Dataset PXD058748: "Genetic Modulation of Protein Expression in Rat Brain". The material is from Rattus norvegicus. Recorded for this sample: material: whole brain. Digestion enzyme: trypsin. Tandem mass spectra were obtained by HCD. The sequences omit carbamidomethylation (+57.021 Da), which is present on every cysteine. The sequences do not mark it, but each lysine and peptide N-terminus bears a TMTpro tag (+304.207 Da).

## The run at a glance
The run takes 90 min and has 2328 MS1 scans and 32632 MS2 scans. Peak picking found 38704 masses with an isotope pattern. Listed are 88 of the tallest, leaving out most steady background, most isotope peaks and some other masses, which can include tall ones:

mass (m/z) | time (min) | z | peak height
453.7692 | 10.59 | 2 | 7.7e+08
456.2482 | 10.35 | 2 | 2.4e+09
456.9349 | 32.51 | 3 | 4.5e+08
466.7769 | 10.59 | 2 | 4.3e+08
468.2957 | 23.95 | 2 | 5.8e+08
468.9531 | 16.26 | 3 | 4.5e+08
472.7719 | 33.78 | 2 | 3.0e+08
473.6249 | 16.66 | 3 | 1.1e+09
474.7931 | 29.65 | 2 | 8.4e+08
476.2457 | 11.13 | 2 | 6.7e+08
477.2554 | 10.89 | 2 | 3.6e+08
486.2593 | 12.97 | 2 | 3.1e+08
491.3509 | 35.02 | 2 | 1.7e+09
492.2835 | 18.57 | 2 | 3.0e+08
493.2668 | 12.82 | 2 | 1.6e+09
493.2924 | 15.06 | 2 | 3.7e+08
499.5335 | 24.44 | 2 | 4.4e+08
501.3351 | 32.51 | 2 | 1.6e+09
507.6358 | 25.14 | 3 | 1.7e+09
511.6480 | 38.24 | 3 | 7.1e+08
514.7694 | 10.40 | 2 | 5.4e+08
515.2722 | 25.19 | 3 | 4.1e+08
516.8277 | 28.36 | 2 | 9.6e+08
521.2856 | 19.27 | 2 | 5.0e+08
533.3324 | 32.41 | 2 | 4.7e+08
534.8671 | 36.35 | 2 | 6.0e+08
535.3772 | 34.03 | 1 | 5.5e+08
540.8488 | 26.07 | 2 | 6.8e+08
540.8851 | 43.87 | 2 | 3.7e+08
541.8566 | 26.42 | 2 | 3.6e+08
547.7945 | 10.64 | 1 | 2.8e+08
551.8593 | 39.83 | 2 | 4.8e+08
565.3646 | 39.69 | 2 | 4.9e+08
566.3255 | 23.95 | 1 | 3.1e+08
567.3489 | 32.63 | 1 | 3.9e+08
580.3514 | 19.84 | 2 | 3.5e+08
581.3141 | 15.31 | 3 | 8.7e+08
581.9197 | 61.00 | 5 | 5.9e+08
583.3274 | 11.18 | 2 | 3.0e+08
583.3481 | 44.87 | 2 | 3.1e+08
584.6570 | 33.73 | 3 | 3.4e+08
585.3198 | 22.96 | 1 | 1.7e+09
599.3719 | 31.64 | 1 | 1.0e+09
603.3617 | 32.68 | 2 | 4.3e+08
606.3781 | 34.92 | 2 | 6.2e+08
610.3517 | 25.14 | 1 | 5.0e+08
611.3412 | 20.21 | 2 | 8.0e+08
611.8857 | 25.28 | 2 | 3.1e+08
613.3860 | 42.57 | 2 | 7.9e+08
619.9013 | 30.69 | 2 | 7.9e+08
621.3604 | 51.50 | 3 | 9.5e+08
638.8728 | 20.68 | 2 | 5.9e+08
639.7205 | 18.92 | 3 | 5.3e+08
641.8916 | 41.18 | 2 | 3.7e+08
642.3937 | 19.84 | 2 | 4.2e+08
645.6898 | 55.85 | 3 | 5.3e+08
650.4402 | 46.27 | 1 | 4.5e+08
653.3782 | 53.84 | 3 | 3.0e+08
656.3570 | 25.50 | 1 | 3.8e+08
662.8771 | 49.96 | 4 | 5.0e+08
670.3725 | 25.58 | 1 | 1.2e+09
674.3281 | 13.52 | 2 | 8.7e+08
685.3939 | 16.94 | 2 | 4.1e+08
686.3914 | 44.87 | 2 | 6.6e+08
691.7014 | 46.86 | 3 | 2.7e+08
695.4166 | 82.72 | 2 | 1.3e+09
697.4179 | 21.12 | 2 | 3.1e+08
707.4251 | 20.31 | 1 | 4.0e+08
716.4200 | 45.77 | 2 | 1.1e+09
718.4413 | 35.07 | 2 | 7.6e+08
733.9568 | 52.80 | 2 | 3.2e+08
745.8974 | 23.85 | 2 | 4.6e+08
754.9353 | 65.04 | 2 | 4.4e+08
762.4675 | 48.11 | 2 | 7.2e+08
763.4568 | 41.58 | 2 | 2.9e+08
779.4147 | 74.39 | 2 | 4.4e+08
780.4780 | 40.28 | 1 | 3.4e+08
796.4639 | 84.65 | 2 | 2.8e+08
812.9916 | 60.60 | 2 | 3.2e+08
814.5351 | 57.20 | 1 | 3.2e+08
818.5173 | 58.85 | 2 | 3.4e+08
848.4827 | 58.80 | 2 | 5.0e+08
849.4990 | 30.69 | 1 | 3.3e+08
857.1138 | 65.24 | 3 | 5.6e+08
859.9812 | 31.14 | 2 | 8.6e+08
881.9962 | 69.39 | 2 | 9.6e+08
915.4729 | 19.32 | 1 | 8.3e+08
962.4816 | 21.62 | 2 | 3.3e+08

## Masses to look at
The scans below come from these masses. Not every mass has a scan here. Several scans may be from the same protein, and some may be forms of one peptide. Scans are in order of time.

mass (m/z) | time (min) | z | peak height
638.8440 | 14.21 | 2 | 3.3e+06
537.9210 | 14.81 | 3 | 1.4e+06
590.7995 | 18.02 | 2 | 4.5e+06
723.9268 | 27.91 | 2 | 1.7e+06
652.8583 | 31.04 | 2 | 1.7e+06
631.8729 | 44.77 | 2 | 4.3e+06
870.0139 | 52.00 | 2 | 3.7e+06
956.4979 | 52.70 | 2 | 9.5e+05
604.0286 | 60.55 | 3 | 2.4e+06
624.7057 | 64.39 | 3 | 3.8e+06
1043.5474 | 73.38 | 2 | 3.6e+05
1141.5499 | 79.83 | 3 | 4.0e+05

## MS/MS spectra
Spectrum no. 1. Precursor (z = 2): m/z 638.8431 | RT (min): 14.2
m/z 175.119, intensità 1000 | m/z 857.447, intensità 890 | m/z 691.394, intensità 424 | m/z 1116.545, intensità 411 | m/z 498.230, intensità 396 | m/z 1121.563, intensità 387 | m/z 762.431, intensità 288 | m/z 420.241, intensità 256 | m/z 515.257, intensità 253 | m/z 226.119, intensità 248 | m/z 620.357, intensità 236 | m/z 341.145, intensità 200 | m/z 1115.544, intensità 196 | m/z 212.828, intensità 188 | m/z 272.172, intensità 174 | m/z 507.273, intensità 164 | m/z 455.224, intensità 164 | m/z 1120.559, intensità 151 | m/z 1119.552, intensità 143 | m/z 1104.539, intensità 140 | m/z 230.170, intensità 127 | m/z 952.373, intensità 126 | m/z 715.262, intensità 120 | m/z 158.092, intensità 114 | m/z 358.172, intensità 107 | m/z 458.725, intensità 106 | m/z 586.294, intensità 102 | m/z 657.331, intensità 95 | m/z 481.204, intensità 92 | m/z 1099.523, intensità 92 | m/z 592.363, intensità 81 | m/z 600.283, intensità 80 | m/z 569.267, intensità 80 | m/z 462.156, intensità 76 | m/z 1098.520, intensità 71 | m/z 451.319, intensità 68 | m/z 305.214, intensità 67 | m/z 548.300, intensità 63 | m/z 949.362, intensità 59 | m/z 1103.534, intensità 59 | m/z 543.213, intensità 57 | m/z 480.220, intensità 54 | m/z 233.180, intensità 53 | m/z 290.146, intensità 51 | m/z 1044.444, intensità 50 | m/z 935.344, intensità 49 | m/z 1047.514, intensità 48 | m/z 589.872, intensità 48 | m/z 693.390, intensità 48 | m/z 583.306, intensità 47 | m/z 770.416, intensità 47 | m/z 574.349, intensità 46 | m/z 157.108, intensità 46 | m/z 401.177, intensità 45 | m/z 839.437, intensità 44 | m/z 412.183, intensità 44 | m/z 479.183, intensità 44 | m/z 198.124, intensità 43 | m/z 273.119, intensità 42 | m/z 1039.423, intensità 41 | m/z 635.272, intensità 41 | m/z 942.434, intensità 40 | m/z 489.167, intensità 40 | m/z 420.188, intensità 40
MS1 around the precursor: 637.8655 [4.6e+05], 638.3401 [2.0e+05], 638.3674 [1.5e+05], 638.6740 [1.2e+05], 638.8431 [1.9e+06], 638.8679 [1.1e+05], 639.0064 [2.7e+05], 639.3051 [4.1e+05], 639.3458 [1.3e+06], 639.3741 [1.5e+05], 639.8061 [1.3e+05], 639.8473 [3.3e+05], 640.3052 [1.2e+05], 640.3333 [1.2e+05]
Assignment: DSLAAPQDR (0.99)
From: Isoform 2 of Septin-5 (Septin5, Q9JJM9-2)
Fragment annotation: 157.108 -> y(1)-H2O; 158.092 -> y(1)-NH3; 175.119 -> y(1); 198.124 -> PQ-CO internal; 226.119 -> PQ internal; 273.119 -> y(2)-NH3; 290.146 -> y(2); 305.214 -> whole tag; 341.145 -> PQD internal; 401.177 -> y(3)-NH3; 412.183 -> APQD internal; 420.241 -> b(1); 498.230 -> y(4)-NH3; 507.273 -> b(2); 515.257 -> y(4); 569.267 -> y(5)-NH3; 586.294 -> y(5); 592.363 -> a(3); 620.357 -> b(3); 657.331 -> y(6); 691.394 -> b(4); 762.431 -> b(5); 770.416 -> y(7); 839.437 -> y(8)-H2O; 857.447 -> y(8)

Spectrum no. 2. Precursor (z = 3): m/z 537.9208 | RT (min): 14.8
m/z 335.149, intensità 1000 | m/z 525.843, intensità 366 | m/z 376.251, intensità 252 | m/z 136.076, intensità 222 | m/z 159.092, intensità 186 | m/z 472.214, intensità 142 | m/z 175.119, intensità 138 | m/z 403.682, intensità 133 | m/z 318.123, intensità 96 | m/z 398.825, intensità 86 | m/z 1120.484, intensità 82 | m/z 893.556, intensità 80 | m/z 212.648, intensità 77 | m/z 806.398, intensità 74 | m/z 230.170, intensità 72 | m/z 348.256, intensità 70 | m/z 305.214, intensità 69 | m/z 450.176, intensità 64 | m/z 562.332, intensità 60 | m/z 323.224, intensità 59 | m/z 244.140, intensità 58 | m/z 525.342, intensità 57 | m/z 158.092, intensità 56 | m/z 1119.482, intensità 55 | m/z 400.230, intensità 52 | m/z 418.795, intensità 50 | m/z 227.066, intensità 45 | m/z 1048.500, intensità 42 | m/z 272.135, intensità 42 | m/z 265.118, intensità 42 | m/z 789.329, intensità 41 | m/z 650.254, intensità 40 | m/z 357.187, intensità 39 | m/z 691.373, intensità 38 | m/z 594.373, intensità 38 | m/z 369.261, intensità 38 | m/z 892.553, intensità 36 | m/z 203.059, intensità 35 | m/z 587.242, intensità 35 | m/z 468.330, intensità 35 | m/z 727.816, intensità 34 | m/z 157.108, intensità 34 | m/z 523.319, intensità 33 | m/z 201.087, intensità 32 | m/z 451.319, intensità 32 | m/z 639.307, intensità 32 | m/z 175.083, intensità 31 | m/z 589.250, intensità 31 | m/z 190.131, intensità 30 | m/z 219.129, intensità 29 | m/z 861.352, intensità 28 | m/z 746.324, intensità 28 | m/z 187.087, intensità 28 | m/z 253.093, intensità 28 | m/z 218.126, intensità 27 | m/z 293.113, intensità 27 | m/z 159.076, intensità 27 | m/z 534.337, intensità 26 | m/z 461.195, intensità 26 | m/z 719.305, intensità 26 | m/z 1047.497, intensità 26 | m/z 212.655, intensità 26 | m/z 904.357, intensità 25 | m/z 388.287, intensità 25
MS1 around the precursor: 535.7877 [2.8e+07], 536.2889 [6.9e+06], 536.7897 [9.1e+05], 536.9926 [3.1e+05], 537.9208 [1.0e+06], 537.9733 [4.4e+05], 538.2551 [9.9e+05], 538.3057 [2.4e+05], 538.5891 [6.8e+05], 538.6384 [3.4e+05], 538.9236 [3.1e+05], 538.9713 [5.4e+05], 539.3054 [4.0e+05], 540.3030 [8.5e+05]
Assignment: AWEDAERDCR (0.99)
From: Neurocan core protein (Ncan, P55067)
Fragment annotation: 157.108 -> y(1)-H2O; 158.092 -> y(1)-NH3; 159.092 -> imm. W; 175.119 -> y(1); 201.087 -> AE internal; 244.140 -> RD-CO internal; 272.135 -> RD internal; 305.214 -> whole tag; 318.123 -> y(2)-NH3; 335.149 -> y(2); 348.256 -> a(1); 357.187 -> AER internal; 376.251 -> b(1); 403.682 -> y(6)++; 450.176 -> y(3); 461.195 -> y(7)++; 472.214 -> DAER internal; 534.337 -> a(2); 562.332 -> b(2); 589.250 -> y(4)-NH3; 639.307 -> b(8)++; 691.373 -> b(3); 789.329 -> y(6)-NH3; 806.398 -> b(4); 904.357 -> y(7)-NH3

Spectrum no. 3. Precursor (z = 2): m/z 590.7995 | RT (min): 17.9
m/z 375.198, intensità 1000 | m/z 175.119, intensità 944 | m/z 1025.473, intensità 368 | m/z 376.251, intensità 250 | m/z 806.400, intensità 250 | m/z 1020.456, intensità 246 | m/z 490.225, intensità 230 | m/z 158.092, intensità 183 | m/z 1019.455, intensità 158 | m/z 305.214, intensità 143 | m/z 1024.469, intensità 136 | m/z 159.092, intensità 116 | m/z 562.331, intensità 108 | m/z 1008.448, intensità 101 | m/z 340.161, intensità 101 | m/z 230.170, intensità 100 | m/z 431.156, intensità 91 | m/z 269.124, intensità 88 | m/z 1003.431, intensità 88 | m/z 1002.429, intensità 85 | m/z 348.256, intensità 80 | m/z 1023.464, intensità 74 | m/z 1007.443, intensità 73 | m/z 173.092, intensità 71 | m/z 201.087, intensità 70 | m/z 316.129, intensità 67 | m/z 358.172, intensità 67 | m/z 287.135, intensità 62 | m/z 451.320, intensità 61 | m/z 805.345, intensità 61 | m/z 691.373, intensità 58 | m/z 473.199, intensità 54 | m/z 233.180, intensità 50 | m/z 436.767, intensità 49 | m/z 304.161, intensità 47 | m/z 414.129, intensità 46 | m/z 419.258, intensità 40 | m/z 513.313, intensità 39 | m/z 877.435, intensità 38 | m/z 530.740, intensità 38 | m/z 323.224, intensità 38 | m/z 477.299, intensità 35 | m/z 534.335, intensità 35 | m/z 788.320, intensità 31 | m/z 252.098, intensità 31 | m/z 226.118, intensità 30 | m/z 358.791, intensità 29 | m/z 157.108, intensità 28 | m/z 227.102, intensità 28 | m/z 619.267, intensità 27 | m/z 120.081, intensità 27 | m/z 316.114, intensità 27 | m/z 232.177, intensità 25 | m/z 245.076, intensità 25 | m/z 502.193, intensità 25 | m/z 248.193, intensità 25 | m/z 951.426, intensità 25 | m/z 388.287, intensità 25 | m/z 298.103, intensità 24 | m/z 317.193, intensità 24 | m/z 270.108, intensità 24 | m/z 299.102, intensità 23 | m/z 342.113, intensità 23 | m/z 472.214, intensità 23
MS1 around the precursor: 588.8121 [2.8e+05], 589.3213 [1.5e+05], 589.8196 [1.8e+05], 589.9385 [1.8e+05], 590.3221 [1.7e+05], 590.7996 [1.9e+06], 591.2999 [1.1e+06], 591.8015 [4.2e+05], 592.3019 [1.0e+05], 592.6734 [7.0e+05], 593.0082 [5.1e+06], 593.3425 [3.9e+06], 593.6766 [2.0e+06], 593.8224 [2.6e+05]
Relative to scan 2, the neutral mass is about 431.16 Da lighter. Shared peaks include scan 2's b(1), b(2), b(3), b(4) and y(1).
Assignment: AWEDAER (0.99)
From: Neurocan core protein (Ncan, P55067)
Fragment annotation: 157.108 -> y(1)-H2O; 158.092 -> y(1)-NH3; 159.092 -> imm. W; 173.092 -> AE-CO internal; 175.119 -> y(1); 201.087 -> AE internal; 245.076 -> ED internal; 287.135 -> y(2)-NH3; 298.103 -> EDA-H2O internal; 304.161 -> y(2); 305.214 -> whole tag; 316.114 -> EDA internal; 316.129 -> WE internal; 348.256 -> a(1); 358.172 -> y(3)-NH3; 375.198 -> y(3); 376.251 -> b(1); 431.156 -> WED internal; 472.214 -> y(4)-H2O; 473.199 -> y(4)-NH3; 490.225 -> y(4); 502.193 -> WEDA internal; 534.335 -> a(2); 562.331 -> b(2); 619.267 -> y(5); 691.373 -> b(3); 788.320 -> y(6)-NH3; 805.345 -> y(6); 806.400 -> b(4); 877.435 -> b(5)

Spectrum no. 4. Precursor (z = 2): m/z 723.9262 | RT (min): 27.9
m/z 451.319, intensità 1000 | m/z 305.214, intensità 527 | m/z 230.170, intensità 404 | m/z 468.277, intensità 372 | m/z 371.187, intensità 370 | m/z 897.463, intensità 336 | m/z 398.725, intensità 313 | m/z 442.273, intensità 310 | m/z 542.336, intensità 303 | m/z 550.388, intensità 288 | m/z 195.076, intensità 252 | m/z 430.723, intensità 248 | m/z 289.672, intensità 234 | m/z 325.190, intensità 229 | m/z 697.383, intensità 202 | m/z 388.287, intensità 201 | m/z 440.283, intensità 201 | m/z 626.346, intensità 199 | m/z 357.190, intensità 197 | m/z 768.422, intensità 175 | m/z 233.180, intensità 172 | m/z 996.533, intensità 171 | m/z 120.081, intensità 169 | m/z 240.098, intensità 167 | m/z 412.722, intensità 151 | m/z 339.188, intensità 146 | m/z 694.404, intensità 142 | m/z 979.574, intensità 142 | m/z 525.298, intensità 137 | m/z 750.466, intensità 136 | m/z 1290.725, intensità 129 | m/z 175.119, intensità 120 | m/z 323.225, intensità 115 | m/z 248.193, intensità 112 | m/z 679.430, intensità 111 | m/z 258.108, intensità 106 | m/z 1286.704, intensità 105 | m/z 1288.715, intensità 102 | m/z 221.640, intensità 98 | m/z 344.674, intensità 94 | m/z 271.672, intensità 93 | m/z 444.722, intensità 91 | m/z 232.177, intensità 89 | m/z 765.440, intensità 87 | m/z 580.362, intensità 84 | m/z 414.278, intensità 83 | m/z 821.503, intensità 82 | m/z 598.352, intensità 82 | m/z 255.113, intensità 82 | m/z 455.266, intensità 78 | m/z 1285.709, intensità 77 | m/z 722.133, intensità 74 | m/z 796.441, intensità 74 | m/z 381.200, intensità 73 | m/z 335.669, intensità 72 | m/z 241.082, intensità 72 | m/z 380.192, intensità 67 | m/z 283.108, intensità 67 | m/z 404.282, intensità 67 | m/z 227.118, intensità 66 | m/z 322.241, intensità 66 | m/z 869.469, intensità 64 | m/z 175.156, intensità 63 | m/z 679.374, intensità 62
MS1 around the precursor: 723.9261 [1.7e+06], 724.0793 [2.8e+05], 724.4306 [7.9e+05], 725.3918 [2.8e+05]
Assignment: YGTAAEVK (0.99)
From: Matrilin-4 (Matn4_predicted, A6JX79)
Fragment annotation: 305.214 -> whole tag; 440.283 -> a(1); 451.319 -> y(1); 468.277 -> b(1); 525.298 -> b(2); 550.388 -> y(2); 598.352 -> a(3); 626.346 -> b(3); 679.374 -> b(4)-H2O; 679.430 -> y(3); 697.383 -> b(4); 750.466 -> y(4); 768.422 -> b(5); 821.503 -> y(5); 869.469 -> a(6); 897.463 -> b(6); 979.574 -> y(7); 996.533 -> b(7)

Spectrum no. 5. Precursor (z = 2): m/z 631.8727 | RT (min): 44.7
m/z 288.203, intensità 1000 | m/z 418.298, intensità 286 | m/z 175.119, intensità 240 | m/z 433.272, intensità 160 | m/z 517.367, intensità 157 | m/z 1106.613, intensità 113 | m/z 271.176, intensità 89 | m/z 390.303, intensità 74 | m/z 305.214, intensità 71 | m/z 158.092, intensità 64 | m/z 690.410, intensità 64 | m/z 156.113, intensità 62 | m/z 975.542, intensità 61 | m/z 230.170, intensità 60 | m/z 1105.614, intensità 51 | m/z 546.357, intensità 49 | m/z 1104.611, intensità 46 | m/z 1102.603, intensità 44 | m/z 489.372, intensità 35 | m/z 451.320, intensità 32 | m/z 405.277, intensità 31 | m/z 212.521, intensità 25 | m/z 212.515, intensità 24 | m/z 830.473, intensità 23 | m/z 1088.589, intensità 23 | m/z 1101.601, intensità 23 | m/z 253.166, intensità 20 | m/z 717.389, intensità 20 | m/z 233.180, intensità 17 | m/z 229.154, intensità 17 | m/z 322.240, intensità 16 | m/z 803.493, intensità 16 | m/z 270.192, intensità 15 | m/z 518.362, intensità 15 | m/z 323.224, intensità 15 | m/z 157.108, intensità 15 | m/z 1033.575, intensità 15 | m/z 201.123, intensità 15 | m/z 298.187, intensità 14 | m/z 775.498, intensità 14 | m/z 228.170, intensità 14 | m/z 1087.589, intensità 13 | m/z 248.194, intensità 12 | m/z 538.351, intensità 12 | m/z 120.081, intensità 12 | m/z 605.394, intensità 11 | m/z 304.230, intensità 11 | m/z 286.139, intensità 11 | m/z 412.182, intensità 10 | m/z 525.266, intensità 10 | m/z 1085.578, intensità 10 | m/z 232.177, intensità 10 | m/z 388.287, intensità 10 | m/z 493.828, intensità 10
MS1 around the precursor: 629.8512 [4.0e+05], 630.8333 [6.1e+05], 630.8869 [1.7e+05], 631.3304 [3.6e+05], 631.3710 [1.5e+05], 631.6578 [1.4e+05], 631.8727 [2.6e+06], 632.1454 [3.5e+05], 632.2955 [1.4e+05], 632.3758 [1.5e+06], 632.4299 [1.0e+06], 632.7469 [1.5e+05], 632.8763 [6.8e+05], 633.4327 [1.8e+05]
Assignment: QLSGLGDLR (0.99)
From: Protein FAM81A (Fam81a, D4A7T8)
Fragment annotation: 157.108 -> y(1)-H2O; 158.092 -> y(1)-NH3; 175.119 -> y(1); 201.123 -> LS internal; 270.192 -> y(2)-H2O; 271.176 -> y(2)-NH3; 286.139 -> LGD internal; 288.203 -> y(2); 305.214 -> whole tag; 405.277 -> a(1); 433.272 -> b(1); 518.362 -> a(2); 546.357 -> b(2); 605.394 -> a(3); 690.410 -> b(4); 717.389 -> y(7); 775.498 -> a(5); 803.493 -> b(5); 830.473 -> y(8); 975.542 -> b(7)

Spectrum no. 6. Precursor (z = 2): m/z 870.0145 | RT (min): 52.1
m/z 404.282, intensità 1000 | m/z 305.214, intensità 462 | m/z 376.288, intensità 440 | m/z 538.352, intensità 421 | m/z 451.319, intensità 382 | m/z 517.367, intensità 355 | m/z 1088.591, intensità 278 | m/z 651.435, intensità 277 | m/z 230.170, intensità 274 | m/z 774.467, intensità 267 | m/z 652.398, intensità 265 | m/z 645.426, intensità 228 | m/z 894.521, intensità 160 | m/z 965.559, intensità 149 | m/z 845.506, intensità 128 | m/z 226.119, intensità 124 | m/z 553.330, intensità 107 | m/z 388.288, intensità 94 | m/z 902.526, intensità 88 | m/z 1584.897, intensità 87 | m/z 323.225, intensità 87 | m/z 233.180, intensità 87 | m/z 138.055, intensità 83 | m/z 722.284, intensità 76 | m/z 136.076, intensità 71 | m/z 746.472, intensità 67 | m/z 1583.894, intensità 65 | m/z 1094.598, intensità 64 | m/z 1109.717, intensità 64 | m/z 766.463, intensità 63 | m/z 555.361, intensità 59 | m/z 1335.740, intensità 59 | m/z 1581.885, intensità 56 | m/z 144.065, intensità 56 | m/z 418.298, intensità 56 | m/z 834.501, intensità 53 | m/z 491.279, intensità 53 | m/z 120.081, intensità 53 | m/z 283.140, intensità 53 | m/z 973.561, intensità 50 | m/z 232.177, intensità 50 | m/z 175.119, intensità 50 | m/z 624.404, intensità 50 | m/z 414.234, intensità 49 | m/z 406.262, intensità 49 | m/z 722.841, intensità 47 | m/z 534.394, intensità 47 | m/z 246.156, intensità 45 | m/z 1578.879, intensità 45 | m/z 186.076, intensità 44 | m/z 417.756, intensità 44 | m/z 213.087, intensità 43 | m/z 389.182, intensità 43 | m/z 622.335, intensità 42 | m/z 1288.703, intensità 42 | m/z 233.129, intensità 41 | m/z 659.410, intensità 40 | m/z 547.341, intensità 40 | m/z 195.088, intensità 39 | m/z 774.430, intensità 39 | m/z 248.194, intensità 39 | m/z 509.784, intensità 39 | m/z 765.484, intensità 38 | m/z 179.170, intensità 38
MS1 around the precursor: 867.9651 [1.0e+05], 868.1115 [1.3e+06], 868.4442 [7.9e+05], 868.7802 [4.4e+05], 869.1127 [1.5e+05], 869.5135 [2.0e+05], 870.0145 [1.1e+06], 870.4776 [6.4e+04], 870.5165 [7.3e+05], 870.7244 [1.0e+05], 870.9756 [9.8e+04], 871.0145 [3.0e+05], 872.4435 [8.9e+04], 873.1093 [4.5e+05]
Assignment: VLQEAGADISK (0.99)
From: N-acetyltaurine hydrolase (Pter, Q63530)
Fragment annotation: 305.214 -> whole tag; 376.288 -> a(1); 404.282 -> b(1); 451.319 -> y(1); 517.367 -> b(2); 538.352 -> y(2); 645.426 -> b(3); 651.435 -> y(3); 746.472 -> a(4); 766.463 -> y(4); 774.467 -> b(4); 845.506 -> b(5); 894.521 -> y(6); 902.526 -> b(6); 965.559 -> y(7); 973.561 -> b(7); 1088.591 -> b(8); 1094.598 -> y(8); 1288.703 -> b(10); 1335.740 -> y(10)

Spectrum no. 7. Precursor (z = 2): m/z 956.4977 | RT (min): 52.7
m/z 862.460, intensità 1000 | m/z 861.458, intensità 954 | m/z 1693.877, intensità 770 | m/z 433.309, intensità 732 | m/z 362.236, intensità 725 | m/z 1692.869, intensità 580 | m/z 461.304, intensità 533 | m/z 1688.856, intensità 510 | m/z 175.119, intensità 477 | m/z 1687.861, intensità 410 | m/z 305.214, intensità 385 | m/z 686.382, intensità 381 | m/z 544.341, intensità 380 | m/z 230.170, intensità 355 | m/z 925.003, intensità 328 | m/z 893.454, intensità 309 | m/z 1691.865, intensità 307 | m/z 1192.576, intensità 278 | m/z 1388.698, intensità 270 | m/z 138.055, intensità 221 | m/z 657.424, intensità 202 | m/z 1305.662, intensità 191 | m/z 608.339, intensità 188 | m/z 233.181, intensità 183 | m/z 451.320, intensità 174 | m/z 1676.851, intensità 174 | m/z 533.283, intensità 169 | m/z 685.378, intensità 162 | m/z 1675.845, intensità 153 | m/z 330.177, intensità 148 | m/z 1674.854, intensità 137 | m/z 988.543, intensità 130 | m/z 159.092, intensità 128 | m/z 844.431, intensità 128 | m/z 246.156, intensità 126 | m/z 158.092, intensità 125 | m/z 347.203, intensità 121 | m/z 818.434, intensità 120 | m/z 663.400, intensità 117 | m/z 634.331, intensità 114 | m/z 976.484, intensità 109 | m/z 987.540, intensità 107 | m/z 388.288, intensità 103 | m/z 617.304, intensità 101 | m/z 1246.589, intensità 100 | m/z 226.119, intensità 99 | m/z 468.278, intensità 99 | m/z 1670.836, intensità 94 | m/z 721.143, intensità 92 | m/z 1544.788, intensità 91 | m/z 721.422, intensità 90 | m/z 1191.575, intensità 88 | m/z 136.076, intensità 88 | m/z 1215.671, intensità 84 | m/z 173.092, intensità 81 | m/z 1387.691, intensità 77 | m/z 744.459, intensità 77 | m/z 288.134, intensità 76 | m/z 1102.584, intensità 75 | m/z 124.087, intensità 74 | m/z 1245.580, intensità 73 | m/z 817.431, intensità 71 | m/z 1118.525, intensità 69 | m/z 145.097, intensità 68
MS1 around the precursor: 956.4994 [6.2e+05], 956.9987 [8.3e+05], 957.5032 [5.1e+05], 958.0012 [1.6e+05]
Assignment: GVM(ox)LSQDNITWTAR (0.99)
From: Long-chain-fatty-acid--CoA ligase ACSBG1 (Acsbg1, Q924N5)
Fragment annotation: 158.092 -> y(1)-NH3; 159.092 -> imm. W; 175.119 -> y(1); 246.156 -> y(2); 305.214 -> whole tag; 330.177 -> y(3)-NH3; 347.203 -> y(3); 362.236 -> b(1); 433.309 -> a(2); 461.304 -> b(2); 533.283 -> y(4); 544.341 -> b(3)-CH4SO; 608.339 -> b(3); 617.304 -> y(5)-NH3; 634.331 -> y(5); 657.424 -> b(4)-CH4SO; 721.422 -> b(4); 744.459 -> b(5)-CH4SO; 844.431 -> y(7)-NH3; 861.458 -> y(7); 862.460 -> y(7) isotope; 976.484 -> y(8); 987.540 -> b(7)-CH4SO; 988.543 -> b(7)-CH4SO isotope; 1191.575 -> y(10); 1387.691 -> y(12)-CH4SO

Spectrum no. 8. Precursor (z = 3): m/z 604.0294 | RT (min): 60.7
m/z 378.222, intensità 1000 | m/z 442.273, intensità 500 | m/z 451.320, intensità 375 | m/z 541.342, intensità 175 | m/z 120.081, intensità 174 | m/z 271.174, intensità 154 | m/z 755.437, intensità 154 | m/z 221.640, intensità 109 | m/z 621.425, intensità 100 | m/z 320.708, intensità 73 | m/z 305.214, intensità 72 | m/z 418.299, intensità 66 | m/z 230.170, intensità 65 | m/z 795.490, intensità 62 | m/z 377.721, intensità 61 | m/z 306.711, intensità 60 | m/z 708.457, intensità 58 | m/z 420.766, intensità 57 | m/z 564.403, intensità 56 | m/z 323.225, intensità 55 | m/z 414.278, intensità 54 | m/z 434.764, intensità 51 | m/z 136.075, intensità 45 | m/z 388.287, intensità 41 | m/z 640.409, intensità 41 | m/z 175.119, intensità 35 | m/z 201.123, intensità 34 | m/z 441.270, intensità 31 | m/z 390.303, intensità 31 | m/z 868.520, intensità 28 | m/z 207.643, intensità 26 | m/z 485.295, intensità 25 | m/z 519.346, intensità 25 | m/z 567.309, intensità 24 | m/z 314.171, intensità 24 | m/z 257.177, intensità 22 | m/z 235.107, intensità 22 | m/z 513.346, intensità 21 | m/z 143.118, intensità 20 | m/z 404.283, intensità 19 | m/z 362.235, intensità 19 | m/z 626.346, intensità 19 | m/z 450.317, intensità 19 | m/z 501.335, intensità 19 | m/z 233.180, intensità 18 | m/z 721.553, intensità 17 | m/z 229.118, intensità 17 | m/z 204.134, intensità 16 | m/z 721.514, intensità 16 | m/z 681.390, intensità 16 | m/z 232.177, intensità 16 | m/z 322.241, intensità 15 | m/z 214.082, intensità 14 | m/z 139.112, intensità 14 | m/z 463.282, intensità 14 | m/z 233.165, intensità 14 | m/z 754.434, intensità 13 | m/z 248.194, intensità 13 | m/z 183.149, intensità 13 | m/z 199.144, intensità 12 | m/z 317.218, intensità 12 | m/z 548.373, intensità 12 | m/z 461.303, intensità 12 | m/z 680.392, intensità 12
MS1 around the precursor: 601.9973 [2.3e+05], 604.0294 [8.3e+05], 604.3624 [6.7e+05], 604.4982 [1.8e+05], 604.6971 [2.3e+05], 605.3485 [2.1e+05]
Assignment: HVVDLFSSGIK (0.99)
From: Probable N-acetyltransferase family 8 member 5 (Nat8f5, Q9QXS7)
Fragment annotation: 120.081 -> imm. F; 199.144 -> VV internal; 201.123 -> DL-CO internal; 221.640 -> b(1)++; 229.118 -> DL internal; 235.107 -> FS internal; 271.174 -> b(2)++; 305.214 -> whole tag; 314.171 -> VVD internal; 320.708 -> b(3)++; 378.222 -> b(4)++; 414.278 -> a(1); 434.764 -> b(5)++; 442.273 -> b(1); 451.320 -> y(1); 513.346 -> a(2); 541.342 -> b(2); 564.403 -> y(2); 621.425 -> y(3); 640.409 -> b(3); 708.457 -> y(4); 755.437 -> b(4); 795.490 -> y(5); 868.520 -> b(5)

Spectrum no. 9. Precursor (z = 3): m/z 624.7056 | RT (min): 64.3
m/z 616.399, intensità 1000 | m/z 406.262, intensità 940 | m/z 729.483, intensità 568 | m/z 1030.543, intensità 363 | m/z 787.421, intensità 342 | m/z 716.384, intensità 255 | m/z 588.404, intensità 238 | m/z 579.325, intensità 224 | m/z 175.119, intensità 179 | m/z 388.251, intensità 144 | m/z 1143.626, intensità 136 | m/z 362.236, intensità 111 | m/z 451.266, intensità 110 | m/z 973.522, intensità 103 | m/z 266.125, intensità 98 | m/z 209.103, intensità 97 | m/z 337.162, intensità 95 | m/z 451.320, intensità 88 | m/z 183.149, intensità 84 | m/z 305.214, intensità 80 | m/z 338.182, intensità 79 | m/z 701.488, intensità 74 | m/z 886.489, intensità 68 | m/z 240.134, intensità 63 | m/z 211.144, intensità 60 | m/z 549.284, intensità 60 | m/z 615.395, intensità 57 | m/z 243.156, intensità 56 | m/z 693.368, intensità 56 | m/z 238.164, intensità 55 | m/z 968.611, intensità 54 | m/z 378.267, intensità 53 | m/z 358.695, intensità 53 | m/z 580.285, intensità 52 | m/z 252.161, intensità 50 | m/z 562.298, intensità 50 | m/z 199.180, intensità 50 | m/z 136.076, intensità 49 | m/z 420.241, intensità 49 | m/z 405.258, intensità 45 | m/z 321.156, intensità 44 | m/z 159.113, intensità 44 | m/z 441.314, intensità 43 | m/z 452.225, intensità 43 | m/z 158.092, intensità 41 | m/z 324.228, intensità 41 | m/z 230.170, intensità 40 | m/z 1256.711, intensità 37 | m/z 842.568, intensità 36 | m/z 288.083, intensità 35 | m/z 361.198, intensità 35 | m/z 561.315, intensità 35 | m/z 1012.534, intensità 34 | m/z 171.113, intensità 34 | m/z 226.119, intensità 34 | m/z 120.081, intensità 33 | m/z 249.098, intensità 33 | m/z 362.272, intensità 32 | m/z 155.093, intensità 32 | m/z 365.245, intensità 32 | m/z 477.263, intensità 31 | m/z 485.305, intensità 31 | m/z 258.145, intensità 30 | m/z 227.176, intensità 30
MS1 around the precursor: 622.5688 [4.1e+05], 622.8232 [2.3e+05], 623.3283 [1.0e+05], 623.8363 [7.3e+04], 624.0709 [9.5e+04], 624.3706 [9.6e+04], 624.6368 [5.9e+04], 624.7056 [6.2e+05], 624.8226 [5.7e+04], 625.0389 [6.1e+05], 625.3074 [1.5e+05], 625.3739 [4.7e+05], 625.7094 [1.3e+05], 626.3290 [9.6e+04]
Assignment: TPILLGSVAHQIYR (0.99)
From: 3-hydroxyisobutyrate dehydrogenase, mitochondrial (Hibadh, P29266)
Fragment annotation: 136.076 -> imm. Y; 158.092 -> y(1)-NH3; 171.113 -> LG internal; 175.119 -> y(1); 183.149 -> PI-CO internal; 199.180 -> IL-CO internal; 209.103 -> AH internal; 211.144 -> PI internal; 227.176 -> IL internal; 240.134 -> LGS-H2O internal; 258.145 -> LGS internal; 266.125 -> HQ internal; 305.214 -> whole tag; 321.156 -> y(2)-NH3; 324.228 -> PIL internal; 337.162 -> AHQ internal; 338.182 -> y(2); 358.695 -> y(5)++; 378.267 -> a(1); 406.262 -> b(1); 451.266 -> y(3); 485.305 -> b(2)-H2O; 561.315 -> y(4)-H2O; 562.298 -> y(4)-NH3; 579.325 -> y(4); 588.404 -> a(3); 616.399 -> b(3); 701.488 -> a(4); 716.384 -> y(5); 729.483 -> b(4); 787.421 -> y(6); 842.568 -> b(5); 886.489 -> y(7); 968.611 -> b(7)-H2O; 973.522 -> y(8); 1012.534 -> y(9)-H2O; 1030.543 -> y(9); 1143.626 -> y(10); 1256.711 -> y(11)

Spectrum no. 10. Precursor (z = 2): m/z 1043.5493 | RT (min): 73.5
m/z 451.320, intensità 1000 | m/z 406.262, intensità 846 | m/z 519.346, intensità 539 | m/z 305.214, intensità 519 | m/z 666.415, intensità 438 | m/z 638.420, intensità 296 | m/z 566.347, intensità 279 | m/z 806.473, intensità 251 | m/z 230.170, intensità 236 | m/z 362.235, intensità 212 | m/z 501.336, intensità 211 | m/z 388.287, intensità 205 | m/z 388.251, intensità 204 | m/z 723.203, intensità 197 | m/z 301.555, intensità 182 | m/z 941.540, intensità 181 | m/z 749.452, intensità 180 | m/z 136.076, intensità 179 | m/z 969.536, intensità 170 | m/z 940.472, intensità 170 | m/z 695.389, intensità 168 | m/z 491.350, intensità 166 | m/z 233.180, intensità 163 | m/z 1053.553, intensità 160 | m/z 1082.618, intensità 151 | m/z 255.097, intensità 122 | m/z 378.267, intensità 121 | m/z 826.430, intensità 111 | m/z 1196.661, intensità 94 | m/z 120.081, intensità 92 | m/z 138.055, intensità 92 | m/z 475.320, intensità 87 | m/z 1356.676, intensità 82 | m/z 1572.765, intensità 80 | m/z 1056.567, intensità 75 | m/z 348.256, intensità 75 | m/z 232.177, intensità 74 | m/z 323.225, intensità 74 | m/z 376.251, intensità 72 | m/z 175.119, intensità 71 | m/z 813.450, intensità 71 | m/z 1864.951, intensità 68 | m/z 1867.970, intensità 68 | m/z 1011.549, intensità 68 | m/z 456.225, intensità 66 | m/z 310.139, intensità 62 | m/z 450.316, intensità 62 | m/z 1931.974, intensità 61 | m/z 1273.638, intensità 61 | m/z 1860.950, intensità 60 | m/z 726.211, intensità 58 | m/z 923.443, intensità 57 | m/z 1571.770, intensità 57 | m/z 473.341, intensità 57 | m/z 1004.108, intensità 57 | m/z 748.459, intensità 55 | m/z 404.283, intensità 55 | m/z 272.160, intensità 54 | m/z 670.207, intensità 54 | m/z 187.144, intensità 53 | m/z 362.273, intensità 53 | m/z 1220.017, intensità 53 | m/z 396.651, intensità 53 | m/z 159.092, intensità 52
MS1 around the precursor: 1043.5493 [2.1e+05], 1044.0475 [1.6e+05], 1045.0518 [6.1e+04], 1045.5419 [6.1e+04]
Assignment: TIFM(ox)GYLNMEDK (0.99)
From: Long-chain-fatty-acid--CoA ligase ACSBG1 (Acsbg1, Q924N5)
Fragment annotation: 120.081 -> imm. F; 136.076 -> imm. Y; 305.214 -> whole tag; 378.267 -> a(1); 406.262 -> b(1); 451.320 -> y(1); 491.350 -> a(2); 501.336 -> b(2)-H2O; 519.346 -> b(2); 566.347 -> y(2); 638.420 -> a(3); 666.415 -> b(3); 695.389 -> y(3); 749.452 -> b(4)-CH4SO; 806.473 -> b(5)-CH4SO; 813.450 -> b(4); 826.430 -> y(4); 923.443 -> y(5)-NH3; 940.472 -> y(5); 969.536 -> b(6)-CH4SO; 1011.549 -> precursor-CH4SO++; 1053.553 -> y(6); 1082.618 -> b(7)-CH4SO; 1196.661 -> b(8)-CH4SO; 1273.638 -> y(8); 1356.676 -> y(9)-CH4SO; 1571.770 -> b(11)-CH4SO; 1572.765 -> b(11)-CH4SO isotope

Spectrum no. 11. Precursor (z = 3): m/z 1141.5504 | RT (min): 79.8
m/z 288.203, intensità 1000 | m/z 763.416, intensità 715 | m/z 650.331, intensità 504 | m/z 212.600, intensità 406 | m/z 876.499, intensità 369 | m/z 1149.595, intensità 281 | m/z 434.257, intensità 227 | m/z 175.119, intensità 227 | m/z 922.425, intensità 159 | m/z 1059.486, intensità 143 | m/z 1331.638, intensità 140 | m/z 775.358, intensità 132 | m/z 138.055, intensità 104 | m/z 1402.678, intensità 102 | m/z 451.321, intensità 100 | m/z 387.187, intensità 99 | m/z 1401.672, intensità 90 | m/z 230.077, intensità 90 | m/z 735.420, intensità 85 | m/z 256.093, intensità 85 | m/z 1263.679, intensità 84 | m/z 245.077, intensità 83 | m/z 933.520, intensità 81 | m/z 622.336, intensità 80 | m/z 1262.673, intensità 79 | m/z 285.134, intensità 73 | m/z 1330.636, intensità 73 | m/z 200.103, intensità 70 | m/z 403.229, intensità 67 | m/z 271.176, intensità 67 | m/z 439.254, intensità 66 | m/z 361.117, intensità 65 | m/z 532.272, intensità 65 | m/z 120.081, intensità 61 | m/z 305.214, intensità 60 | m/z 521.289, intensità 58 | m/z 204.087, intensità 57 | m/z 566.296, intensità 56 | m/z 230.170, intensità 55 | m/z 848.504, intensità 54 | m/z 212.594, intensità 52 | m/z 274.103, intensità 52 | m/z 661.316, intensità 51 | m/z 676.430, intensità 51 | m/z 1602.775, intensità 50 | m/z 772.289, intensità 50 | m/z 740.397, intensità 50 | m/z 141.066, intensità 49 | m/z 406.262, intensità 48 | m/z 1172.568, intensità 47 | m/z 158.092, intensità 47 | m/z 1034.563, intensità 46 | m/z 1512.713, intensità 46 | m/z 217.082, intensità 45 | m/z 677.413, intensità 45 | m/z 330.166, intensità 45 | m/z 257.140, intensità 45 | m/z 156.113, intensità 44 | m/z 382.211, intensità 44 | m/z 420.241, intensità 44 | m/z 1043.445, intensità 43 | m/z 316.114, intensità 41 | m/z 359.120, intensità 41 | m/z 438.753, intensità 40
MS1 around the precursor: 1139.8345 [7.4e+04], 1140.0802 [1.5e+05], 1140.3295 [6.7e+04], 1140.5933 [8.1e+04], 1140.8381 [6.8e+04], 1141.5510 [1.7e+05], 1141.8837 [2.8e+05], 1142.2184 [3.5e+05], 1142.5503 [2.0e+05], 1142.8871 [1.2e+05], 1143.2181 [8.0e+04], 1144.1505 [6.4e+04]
Assignment: ESELLGTDLMNDEAAQAGTLHFNEEDLR (0.99)
From: Proenkephalin-B (Pdyn, P06300)
Fragment annotation: 120.081 -> imm. F; 158.092 -> y(1)-NH3; 175.119 -> y(1); 200.103 -> AQ internal; 217.082 -> SE internal; 230.077 -> ND internal; 245.077 -> DE internal; 256.093 -> GTD-H2O internal; 257.140 -> HF-CO internal; 271.176 -> y(2)-NH3; 274.103 -> GTD internal; 285.134 -> HF internal; 288.203 -> y(2); 305.214 -> whole tag; 316.114 -> DEA internal; 330.166 -> SEL internal; 359.120 -> NDE internal; 361.117 -> MND internal; 387.187 -> LGTD internal; 403.229 -> y(3); 406.262 -> a(1); 434.257 -> b(1); 521.289 -> b(2); 532.272 -> y(4); 622.336 -> a(3); 650.331 -> b(3); 661.316 -> y(5); 735.420 -> a(4); 763.416 -> b(4); 775.358 -> y(6); 848.504 -> a(5); 876.499 -> b(5); 922.425 -> y(7); 933.520 -> b(6); 1034.563 -> b(7); 1059.486 -> y(8); 1149.595 -> b(8); 1172.568 -> y(9); 1262.673 -> b(9); 1263.679 -> b(9) isotope; 1330.636 -> y(11); 1401.672 -> y(12); 1402.678 -> y(12) isotope; 1512.713 -> y(13)-NH3

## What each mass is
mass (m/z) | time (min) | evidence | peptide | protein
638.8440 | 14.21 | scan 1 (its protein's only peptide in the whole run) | DSLAAPQDR | Septin5 (rests on one peptide)
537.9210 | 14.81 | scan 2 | AWEDAERDCR | Ncan
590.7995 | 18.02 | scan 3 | AWEDAER | Ncan
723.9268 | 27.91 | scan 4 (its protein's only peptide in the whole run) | YGTAAEVK | Matrilin-4 (A6JX79) (rests on one peptide)
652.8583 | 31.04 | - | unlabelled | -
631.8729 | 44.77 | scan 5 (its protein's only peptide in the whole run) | QLSGLGDLR | Fam81a (rests on one peptide)
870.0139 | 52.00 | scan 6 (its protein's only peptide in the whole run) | VLQEAGADISK | Pter (rests on one peptide)
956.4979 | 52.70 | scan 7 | GVM(ox)LSQDNITWTAR | Acsbg1
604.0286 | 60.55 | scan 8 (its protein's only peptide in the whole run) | HVVDLFSSGIK | Nat8f5 (rests on one peptide)
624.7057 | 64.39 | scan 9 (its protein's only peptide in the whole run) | TPILLGSVAHQIYR | Hibadh (rests on one peptide)
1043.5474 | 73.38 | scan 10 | TIFM(ox)GYLNMEDK | Acsbg1
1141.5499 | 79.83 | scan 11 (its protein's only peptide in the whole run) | ESELLGTDLMNDEAAQAGTLHFNEEDLR | Pdyn (rests on one peptide)

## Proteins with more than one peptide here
- Scans 2 and 3: 2 peptides of Neurocan core protein (Ncan, P55067). These scans cover residues 1049-1058 of its 1257 residues.
- Scans 7 and 10: 2 peptides of Long-chain-fatty-acid--CoA ligase ACSBG1 (Acsbg1, Q924N5). These scans cover residues 288-301 and 521-532 of its 721 residues.